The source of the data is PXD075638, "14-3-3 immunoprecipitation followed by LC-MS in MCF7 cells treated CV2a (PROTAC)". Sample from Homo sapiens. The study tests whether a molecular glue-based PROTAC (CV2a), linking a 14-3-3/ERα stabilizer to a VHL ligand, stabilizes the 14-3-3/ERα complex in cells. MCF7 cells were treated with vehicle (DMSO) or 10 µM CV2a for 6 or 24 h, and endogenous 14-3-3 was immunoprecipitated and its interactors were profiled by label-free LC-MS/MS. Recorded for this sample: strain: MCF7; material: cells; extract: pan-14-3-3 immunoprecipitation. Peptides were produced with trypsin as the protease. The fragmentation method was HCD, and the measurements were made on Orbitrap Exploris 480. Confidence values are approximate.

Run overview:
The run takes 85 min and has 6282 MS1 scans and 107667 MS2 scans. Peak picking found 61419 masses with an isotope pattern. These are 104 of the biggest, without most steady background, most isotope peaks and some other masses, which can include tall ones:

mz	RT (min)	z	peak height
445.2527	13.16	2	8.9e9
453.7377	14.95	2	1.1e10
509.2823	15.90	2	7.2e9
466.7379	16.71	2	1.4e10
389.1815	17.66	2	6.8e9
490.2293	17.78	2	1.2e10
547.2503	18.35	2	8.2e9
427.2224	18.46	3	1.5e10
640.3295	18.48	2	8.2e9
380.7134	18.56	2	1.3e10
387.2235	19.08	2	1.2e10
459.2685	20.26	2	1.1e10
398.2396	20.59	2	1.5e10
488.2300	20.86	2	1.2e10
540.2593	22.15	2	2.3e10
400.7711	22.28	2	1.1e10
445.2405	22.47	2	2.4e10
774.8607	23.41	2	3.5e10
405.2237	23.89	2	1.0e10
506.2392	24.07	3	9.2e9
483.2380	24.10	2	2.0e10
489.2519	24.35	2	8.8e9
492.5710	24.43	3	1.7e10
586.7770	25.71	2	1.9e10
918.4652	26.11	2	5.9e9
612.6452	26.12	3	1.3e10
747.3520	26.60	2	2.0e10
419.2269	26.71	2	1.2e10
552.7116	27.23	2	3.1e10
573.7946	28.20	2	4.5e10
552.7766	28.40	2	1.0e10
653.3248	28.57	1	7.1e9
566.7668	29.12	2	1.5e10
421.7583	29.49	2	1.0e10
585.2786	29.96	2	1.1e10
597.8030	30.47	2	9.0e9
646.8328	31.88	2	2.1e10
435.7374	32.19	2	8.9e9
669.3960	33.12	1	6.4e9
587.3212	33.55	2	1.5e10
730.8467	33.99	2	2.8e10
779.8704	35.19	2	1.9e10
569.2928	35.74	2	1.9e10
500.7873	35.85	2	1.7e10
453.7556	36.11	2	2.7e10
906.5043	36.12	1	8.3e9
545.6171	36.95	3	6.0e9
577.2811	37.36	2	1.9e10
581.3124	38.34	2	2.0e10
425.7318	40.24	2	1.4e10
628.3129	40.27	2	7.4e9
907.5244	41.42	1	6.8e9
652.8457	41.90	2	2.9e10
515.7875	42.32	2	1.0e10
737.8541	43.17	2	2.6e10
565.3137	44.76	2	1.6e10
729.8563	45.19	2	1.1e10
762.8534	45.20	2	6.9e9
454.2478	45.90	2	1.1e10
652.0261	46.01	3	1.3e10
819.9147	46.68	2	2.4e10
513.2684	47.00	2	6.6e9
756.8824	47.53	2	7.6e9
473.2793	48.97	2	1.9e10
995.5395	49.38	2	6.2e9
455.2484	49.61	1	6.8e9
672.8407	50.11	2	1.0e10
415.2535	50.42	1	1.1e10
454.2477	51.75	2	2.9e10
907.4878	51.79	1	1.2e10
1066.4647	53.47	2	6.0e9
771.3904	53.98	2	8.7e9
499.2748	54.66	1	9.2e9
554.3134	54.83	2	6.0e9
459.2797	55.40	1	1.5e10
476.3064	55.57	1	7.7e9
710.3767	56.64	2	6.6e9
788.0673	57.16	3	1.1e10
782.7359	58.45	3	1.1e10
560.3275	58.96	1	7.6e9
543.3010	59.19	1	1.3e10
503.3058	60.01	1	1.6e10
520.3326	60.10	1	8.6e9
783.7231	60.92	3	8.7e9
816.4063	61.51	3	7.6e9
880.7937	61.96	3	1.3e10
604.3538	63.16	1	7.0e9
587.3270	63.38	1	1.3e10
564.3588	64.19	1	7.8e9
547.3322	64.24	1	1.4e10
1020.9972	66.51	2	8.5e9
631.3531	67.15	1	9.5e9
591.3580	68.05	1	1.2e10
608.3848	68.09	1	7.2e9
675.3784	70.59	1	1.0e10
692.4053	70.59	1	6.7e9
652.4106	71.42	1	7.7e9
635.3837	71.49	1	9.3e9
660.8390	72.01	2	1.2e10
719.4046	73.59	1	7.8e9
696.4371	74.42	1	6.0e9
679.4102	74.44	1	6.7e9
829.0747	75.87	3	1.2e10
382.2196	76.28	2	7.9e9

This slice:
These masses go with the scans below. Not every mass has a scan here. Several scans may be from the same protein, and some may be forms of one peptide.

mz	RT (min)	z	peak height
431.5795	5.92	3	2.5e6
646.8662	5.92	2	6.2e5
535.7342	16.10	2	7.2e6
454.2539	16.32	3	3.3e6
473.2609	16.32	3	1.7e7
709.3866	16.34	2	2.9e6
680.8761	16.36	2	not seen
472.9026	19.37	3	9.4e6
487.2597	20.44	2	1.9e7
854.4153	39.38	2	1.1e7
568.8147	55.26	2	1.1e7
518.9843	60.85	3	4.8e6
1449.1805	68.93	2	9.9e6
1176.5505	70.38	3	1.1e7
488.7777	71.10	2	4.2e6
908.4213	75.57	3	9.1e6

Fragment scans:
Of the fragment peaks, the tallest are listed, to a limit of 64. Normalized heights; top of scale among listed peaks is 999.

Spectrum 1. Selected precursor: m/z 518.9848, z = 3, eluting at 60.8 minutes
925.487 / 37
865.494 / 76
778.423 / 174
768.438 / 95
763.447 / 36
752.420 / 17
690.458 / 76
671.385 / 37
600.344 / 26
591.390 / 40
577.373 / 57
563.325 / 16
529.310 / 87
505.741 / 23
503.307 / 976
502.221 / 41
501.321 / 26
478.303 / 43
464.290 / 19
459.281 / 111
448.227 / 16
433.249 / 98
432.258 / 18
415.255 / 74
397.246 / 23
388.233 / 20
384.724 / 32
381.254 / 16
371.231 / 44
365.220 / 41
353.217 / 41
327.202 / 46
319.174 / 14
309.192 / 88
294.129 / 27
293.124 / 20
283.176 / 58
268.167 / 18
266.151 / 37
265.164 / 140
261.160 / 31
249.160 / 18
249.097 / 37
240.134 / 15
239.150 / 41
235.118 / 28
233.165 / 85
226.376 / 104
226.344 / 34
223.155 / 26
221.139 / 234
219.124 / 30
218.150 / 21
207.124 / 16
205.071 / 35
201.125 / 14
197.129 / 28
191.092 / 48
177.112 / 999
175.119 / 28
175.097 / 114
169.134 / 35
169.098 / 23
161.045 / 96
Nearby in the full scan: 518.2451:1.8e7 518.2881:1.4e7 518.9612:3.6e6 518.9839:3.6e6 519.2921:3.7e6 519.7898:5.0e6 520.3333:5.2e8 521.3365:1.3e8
Fragment assignments: 433.249 y9^2+, 768.438 y8, 529.310 y5, 690.458 b7, 865.494 y9, 577.373 b6, 365.220 b4, 671.385 y7, 169.134 a2, 384.724 y8^2+, 175.119 y1, 197.129 b2, 600.344 y6, 464.290 b5, 432.258 y4, 319.174 y3
Peptide: VPPAVIIPPAAPLSGR
Match confidence: almost certain, 99%

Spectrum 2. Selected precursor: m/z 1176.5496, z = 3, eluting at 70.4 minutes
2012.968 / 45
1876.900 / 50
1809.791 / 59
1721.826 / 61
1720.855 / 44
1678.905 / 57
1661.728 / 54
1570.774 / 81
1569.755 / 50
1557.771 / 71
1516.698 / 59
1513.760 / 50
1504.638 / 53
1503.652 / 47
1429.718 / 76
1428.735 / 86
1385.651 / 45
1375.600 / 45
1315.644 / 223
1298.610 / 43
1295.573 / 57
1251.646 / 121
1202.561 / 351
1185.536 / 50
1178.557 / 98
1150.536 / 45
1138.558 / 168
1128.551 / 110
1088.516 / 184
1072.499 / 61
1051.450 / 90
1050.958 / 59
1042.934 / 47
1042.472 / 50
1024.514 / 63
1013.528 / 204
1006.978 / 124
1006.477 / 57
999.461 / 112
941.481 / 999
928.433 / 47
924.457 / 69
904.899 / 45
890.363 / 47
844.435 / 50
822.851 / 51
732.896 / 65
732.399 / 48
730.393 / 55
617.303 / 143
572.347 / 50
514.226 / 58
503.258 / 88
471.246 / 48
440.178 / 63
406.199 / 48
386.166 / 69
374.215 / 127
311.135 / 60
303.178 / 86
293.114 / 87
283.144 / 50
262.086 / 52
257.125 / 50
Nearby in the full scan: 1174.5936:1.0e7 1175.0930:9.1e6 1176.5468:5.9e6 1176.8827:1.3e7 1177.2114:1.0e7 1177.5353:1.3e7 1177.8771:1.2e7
Fragment assignments: none made
Peptide: unidentified

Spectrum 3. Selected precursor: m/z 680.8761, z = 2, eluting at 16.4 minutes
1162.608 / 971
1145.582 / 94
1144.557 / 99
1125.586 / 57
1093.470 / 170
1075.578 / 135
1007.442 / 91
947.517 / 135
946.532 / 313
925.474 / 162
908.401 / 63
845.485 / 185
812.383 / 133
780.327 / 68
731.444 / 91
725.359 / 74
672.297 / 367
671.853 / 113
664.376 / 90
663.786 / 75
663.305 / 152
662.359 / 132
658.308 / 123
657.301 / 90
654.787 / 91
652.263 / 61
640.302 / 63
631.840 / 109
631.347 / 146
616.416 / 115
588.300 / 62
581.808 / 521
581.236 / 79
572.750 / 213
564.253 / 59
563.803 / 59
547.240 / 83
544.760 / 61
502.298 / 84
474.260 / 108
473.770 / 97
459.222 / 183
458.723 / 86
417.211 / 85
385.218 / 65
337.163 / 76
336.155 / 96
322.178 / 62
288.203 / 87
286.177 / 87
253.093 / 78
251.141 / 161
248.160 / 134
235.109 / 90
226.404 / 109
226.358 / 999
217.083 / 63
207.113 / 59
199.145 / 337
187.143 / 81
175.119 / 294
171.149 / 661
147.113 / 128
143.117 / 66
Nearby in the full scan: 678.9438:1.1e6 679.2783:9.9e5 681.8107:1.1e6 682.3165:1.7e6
Fragment assignments: 1162.608 y10, 171.149 a2, 581.808 y10^2+, 199.145 b2, 946.532 y8, 175.119 y1, 845.485 y7, 459.222 int NDTK, 631.347 y11^2+, 1075.578 y9, 616.416 y5, 473.770 y8^2+, 1145.582 y10-NH3, 731.444 y6, 286.177 b3, 288.203 y2, 217.083 int SE
Peptide: VVSETNDTKVLR
Match confidence: almost certain, 99%

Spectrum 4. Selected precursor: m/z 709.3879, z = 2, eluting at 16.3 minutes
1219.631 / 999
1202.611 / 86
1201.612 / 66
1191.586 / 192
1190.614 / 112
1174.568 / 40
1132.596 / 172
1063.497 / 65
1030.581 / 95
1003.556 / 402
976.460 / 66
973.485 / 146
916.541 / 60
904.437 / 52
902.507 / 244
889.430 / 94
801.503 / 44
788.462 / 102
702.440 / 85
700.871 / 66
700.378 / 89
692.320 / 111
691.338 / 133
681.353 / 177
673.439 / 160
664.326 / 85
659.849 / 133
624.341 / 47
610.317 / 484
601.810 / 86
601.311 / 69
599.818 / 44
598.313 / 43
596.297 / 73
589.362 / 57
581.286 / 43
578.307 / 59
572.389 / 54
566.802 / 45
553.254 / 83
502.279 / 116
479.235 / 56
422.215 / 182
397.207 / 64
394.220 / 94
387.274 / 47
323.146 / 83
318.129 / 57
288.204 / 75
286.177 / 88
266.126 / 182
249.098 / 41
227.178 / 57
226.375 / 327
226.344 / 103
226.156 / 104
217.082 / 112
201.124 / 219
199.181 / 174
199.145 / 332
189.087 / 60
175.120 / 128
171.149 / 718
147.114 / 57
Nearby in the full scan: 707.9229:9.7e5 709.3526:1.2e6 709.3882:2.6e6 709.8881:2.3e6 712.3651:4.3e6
Compared with scan 3, this peptide measures about 57.02 Da heavier. The peaks in common include scan 3's b2, b3, y1 and y2. Shifted by that mass, divided by the ion's charge: scan 3's y5 to 673.439, y6 to 788.462, y7 to 902.507, y8 to 1003.556, y8^2+ to 502.279.
Fragment assignments: 1219.631 y10, 171.149 a2, 610.317 y10^2+, 1003.556 y8, 199.145 b2, 902.507 y7, 1132.596 y9, 673.439 y5, 659.849 y11^2+, 175.120 y1, 502.279 y8^2+, 217.082 int SE, 788.462 y6, 700.378 precursor-H2O^2+, 286.177 b3, 601.810 y10-NH3^2+, 1202.611 y10-NH3, 288.204 y2, 601.311 y10-H2O^2+, 1201.612 y10-H2O, 700.871 precursor-NH3^2+, 397.207 b4-H2O, 189.087 int SE-CO, 318.129 int SET, 572.389 y4, 387.274 y3, 566.802 y9^2+
Peptide: VVSETNDTK(+57.02)VLR
Match confidence: highly likely, 90%

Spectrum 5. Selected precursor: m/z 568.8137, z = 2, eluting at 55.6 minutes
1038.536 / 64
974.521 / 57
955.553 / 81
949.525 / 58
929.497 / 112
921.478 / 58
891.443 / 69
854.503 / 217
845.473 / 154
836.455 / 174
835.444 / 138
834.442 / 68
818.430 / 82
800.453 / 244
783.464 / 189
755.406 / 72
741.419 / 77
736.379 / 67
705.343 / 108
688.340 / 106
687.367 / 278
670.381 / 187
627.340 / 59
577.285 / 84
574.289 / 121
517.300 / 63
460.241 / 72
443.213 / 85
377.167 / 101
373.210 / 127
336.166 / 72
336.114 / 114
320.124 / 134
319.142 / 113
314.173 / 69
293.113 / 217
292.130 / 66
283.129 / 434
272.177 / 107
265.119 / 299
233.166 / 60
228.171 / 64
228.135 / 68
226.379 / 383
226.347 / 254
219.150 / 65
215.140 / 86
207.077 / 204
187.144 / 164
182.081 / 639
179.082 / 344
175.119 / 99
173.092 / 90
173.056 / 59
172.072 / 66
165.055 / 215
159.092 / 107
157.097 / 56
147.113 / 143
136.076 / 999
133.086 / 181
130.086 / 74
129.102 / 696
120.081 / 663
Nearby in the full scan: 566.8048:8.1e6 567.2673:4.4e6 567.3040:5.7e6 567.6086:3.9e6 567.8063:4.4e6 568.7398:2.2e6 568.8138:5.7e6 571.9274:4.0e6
Fragment assignments: 136.076 imm. Y, 182.081 y1, 283.129 y2, 265.119 y2-H2O, 854.503 b8, 783.464 b7, 670.381 b6, 443.213 int LEAE, 955.553 b9, 314.173 int LEA, 891.443 y8-H2O, 228.171 b2
Peptide: VKLEAEIATY
Match confidence: almost certain, 99%

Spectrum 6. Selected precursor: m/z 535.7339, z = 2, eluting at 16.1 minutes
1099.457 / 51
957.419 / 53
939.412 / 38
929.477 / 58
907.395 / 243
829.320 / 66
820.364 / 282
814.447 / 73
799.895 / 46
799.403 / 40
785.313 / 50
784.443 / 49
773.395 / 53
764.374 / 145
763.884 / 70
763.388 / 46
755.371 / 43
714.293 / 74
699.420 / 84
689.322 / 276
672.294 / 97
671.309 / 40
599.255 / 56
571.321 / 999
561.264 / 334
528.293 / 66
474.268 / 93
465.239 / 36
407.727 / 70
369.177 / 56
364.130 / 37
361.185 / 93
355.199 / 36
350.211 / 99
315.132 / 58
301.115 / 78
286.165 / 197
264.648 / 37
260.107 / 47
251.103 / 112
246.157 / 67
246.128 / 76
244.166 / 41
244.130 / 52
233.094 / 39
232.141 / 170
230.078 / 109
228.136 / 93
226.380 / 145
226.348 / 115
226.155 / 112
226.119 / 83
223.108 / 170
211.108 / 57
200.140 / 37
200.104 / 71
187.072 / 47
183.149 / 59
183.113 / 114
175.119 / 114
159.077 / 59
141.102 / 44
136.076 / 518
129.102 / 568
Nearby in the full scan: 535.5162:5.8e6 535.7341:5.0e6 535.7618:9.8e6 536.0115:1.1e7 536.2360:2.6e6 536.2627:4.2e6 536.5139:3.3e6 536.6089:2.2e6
Fragment assignments: 136.076 imm. Y, 561.264 y5, 820.364 y7, 689.322 y6, 907.395 y8, 223.108 a2, 175.119 y1, 251.103 b2, 672.294 y6-NH3, 246.157 y2, 315.132 int QGE, 671.309 y6-H2O, 233.094 b2-H2O, 364.130 b3-H2O
Peptide: YSMQGEEAR
Match confidence: almost certain, 99%

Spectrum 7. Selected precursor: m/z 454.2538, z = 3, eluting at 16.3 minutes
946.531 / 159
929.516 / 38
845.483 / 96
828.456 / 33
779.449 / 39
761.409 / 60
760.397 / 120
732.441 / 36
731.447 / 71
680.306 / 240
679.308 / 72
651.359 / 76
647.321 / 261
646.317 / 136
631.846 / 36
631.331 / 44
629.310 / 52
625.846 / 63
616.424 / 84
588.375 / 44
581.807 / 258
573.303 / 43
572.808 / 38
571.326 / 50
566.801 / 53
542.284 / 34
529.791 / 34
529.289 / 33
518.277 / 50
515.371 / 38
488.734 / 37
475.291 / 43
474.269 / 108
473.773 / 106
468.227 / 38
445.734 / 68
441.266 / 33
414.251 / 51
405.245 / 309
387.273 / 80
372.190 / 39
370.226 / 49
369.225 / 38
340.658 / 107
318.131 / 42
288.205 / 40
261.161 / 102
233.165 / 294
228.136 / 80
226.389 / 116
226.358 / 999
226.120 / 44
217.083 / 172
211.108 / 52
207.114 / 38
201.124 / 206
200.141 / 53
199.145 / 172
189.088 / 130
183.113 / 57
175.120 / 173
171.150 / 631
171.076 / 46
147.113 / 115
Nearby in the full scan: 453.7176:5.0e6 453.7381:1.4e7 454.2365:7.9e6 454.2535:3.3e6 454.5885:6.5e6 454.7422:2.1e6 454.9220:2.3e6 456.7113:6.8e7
Same neutral mass as scan 3, at another charge and at about the same time. Shared peaks include that scan's y1, y2, y5, y6, y7, y8, y8^2+ and y10^2+.
Fragment assignments: 171.150 a2, 581.807 y10^2+, 175.120 y1, 199.145 b2, 946.531 y8, 473.773 y8^2+, 845.483 y7, 616.424 y5, 387.273 y3, 731.447 y6, 631.331 y11^2+, 573.303 y10-NH3^2+, 318.131 int SET, 288.205 y2, 929.516 y8-NH3, 515.371 y4, 572.808 y10-H2O^2+, 529.791 y9-H2O^2+ isotope, 529.289 y9-H2O^2+, 828.456 y7-NH3
Peptide: VVSETNDTKVLR
Match confidence: almost certain, 99%

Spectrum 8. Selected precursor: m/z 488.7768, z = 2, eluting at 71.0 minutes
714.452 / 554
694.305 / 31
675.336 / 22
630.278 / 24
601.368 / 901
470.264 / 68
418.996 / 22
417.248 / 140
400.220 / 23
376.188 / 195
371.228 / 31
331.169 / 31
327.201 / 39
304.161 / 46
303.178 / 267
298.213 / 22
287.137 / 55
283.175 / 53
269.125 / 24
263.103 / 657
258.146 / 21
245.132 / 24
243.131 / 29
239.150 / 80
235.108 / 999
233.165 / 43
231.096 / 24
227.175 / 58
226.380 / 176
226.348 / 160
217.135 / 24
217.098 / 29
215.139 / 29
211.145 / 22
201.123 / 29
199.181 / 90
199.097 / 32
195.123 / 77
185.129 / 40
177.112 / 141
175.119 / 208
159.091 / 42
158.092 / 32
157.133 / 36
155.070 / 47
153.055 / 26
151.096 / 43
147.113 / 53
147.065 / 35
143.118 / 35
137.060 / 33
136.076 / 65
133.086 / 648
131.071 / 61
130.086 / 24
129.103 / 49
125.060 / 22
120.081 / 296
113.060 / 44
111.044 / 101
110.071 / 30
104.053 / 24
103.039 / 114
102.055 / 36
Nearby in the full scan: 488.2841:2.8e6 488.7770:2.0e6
Fragment assignments: 235.108 a2, 601.368 y5, 263.103 b2, 714.452 y6, 120.081 imm. F, 175.119 y1, 376.188 b3, 417.248 y3, 199.181 int IL-CO, 227.175 int IL, 287.137 y2-NH3, 304.161 y2, 185.129 int LA, 102.055 imm. E, 157.133 int LA-CO, 158.092 y1-NH3, 400.220 y3-NH3, 298.213 int ILA
Peptide: DFILAIER
Match confidence: more likely than not, 80%
Other candidates: DFLLALER (less likely, 15%)
The I/L forms fit the peaks equally well.

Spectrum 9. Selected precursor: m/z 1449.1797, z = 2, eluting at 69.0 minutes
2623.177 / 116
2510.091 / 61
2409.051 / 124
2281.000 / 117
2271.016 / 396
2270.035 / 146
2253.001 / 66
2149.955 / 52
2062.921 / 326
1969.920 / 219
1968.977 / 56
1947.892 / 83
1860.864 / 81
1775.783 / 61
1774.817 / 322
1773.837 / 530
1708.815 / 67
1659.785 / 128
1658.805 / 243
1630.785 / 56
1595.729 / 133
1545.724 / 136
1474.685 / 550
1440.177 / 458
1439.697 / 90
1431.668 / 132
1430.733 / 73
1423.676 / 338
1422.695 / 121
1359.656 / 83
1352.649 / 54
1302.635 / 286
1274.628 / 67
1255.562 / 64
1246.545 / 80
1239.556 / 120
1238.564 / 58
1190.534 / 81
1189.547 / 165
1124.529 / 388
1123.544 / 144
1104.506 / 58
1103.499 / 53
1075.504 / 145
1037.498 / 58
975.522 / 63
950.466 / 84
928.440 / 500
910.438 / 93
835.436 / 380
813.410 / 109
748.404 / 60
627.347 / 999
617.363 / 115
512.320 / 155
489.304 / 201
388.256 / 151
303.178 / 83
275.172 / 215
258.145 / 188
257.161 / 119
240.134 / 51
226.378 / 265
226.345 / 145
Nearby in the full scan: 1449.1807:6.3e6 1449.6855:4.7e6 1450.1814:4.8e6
Fragment assignments: 627.347 b5, 1474.685 b13, 1773.837 b16, 928.440 b8, 1440.177 precursor-H2O^2+, 2271.016 y21, 1124.529 y10, 835.436 y7, 1423.676 y13, 2062.921 b19, 1302.635 b11, 1658.805 b15, 1969.920 y18, 275.172 y2, 489.304 y4, 258.145 y2-NH3, 1189.547 b10, 512.320 b4, 388.256 y3, 1075.504 b9, 1545.724 b14, 1595.729 y15, 2409.051 b22, 1239.556 y11, 257.161 y2-H2O, 2281.000 b21, 2623.177 b24, 617.363 y5, 813.410 b7, 950.466 y8, 1947.892 b18, 1359.656 b12, 1860.864 b17, 1246.545 b23-H2O^2+, 1708.815 y16, 2253.001 y21-H2O, 1255.562 b23^2+, 2510.091 b23, 748.404 y6, 1037.498 y9, 1352.649 y12, 2149.955 b20
Peptide: RLLEDGEDFNLGDALDSSN(+0.98)SMQTIQK
Match confidence: almost certain, 99%

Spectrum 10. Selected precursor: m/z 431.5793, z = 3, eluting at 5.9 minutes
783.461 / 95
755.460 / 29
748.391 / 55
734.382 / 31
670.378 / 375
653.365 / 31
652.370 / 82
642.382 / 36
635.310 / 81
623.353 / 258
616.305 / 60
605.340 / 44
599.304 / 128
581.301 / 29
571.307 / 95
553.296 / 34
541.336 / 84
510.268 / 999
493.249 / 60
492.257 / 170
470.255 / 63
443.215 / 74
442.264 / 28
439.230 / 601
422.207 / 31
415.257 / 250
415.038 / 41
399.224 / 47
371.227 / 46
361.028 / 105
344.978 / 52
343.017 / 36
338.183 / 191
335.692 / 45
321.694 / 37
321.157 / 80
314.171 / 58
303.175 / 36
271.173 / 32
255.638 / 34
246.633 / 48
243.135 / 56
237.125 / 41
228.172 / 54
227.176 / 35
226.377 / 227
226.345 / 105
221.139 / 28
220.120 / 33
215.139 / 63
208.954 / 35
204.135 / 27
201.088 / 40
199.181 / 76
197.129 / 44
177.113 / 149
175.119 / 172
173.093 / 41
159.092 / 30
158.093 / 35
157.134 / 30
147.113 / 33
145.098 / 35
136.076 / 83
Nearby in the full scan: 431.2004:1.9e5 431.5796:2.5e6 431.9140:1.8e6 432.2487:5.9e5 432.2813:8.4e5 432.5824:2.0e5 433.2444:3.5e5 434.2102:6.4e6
Relative to scan 5, the neutral mass is about 156.10 Da heavier. Recurring here: scan 5's b2, b6 and b7. Shifted by that mass: scan 5's y1 to 338.183 (y2 here), y2 to 439.230 (y3 here).
Fragment assignments: 510.268 y4, 439.230 y3, 670.378 b6, 623.353 y5, 338.183 y2, 175.119 y1, 492.257 y4-H2O, 783.461 b7, 541.336 b5, 136.076 imm. Y, 652.370 b6-H2O, 321.157 y2-NH3, 443.215 int LEAE, 215.139 int LE-CO, 314.171 int LEA, 243.135 int LE, 228.172 b2, 246.633 y4-H2O^2+, 371.227 int KLE, 335.692 b6^2+, 605.340 y5-H2O, 173.093 int AT, 201.088 int EA, 303.175 y5-H2O^2+, 642.382 a6, 145.098 int AT-CO, 158.093 y1-NH3, 255.638 y4^2+, 220.120 y3^2+, 271.173 b5^2+, 734.382 y6-H2O, 422.207 y3-NH3, 442.264 int KLEA
Peptide: VKLEAEIATYR
Match confidence: almost certain, 99%

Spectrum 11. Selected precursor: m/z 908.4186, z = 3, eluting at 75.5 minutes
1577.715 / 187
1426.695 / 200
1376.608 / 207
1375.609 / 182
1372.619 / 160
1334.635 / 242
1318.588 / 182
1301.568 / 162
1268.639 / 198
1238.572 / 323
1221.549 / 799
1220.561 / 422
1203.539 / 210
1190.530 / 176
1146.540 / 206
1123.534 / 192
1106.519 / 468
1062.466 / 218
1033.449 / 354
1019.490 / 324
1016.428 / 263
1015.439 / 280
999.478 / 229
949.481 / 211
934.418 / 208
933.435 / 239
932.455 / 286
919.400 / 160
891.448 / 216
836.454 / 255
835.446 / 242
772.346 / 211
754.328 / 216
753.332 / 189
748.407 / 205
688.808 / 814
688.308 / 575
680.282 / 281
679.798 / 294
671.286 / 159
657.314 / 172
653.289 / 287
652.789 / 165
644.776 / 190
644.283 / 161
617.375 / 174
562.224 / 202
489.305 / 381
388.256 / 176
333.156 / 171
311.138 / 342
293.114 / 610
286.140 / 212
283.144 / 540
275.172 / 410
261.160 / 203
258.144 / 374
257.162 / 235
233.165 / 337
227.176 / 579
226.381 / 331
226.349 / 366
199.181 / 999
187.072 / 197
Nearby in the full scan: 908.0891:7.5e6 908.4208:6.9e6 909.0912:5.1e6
Fragment assignments: none made
Peptide: none found

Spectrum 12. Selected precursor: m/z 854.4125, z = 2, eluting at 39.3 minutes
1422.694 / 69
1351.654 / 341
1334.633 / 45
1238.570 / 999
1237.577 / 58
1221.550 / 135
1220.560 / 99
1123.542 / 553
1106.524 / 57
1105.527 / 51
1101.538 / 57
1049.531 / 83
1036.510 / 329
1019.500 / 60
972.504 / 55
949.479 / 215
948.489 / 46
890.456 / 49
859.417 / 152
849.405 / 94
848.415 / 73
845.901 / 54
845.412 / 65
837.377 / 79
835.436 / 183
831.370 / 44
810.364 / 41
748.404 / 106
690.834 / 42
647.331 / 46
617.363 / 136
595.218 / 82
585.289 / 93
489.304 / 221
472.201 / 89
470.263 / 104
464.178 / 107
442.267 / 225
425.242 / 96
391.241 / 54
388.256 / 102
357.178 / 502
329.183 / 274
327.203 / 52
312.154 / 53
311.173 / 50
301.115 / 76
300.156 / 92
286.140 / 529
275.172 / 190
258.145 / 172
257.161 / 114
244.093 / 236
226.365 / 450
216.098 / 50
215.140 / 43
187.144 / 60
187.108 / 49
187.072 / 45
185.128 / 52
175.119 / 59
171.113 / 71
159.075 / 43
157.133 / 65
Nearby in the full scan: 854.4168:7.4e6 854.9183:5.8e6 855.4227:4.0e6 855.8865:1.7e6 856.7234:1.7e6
Against scan 9, the neutral mass is about 1189.53 Da lighter. The peaks in common include scan 9's y2, y3, y4, y5, y6 and y7.
Fragment assignments: 1238.570 y11, 1123.542 y10, 286.140 b3, 357.178 b4, 1351.654 y12, 1036.510 y9, 329.183 a4, 244.093 int GDA, 442.267 a5, 489.304 y4, 949.479 y8, 275.172 y2, 835.436 y7, 258.145 a3, 617.363 y5, 1221.550 y11-NH3, 257.161 y2-H2O, 748.404 y6, 470.263 b5, 388.256 y3, 1220.560 y11-H2O, 585.289 b6, 300.156 int DAL, 171.113 b2, 1422.694 y13, 157.133 int AL-CO, 845.412 precursor-H2O^2+, 187.144 int TI-CO, 1106.524 y10-NH3, 845.901 precursor-NH3^2+, 185.128 int AL, 1105.527 y10-H2O, 1334.633 y12-NH3, 187.072 int DA, 215.140 int TI, 159.075 int DA-CO
Peptide: LGDALDSSNSMQTIQK
Match confidence: almost certain, 99%

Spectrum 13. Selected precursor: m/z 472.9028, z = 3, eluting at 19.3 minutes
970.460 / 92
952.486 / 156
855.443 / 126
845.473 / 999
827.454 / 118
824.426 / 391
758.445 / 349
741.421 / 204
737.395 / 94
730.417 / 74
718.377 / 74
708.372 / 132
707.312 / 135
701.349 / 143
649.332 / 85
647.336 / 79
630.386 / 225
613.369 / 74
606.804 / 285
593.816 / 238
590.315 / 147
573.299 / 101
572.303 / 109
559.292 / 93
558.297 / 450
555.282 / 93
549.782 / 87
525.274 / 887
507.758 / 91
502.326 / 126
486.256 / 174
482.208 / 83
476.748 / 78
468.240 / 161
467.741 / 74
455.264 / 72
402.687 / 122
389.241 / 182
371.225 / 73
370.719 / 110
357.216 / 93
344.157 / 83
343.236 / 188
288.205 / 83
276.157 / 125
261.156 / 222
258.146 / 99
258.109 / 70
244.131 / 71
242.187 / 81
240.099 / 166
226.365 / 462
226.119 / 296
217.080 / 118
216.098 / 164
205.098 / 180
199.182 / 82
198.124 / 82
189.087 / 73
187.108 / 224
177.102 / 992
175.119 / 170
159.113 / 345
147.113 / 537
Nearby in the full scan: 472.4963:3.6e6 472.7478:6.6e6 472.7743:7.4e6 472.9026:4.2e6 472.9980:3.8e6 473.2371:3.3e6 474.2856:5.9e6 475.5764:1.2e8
Fragment assignments: 177.102 a2, 525.274 y9^2+, 147.113 y1, 824.426 y7, 606.804 y10^2+, 343.236 y3, 205.098 b2, 952.486 y8, 707.312 int PQSHQE, 737.395 y6, 476.748 y8^2+, 467.741 y8-H2O^2+
Peptide: GFYPQSHQEPVK
Match confidence: almost certain, 99%
Another precursor seems to contribute: VSQQILEK, charge 2, m/z 472.77; its peaks: 187.108 b2, 276.157 y2, 389.241 y3, 502.326 y4, 630.386 y5, 758.445 y6, 845.473 y7

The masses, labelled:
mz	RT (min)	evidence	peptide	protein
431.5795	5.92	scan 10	VKLEAEIATYR	KRT18 (or a close relative)
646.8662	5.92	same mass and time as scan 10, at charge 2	VKLEAEIATYR	KRT18 (or a close relative)
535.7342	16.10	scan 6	YSMQGEEAR	ATXN1L
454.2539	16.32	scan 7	VVSETNDTKVLR	KRT18 (or a close relative)
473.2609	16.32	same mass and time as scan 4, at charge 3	VVSETNDTK(+57.02)VLR	KRT18 (or a close relative)
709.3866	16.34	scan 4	VVSETNDTK(+57.02)VLR	KRT18 (or a close relative)
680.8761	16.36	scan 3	VVSETNDTKVLR	KRT18 (or a close relative)
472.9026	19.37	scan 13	GFYPQSHQEPVK	ATXN1L
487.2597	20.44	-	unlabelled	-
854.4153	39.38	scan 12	LGDALDSSNSMQTIQK	KRT18 (or a close relative)
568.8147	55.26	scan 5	VKLEAEIATY	KRT18 (or a close relative)
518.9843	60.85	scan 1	VPPAVIIPPAAPLSGR	WNK1
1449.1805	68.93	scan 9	RLLEDGEDFNLGDALDSSN(+0.98)SMQTIQK	KRT18 (or a close relative)
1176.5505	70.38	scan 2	unlabelled	-
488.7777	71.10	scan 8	DFILAIER (I or L uncertain)	WNK1 (or a close relative)
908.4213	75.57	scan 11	unlabelled	-

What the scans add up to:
- Scans 1 and 8: 2 peptides of Serine/threonine-protein kinase WNK1 (WNK1, Q9H4A3). These scans cover residues 1167-1174 and 2108-2123 of its 2382 residues. 1 of the peptides could also come from a close relative.
- Scans 3, 4, 5, 7, 9, 10 and 12: 5 peptides of Keratin, type I cytoskeletal 18 (KRT18, P05783). These scans cover residues 371-407 and 418-429 of its 430 residues.
- Scans 6 and 13: 2 peptides of Ataxin-1-like (ATXN1L, P0C7T5). These scans cover residues 394-405 and 656-664 of its 689 residues.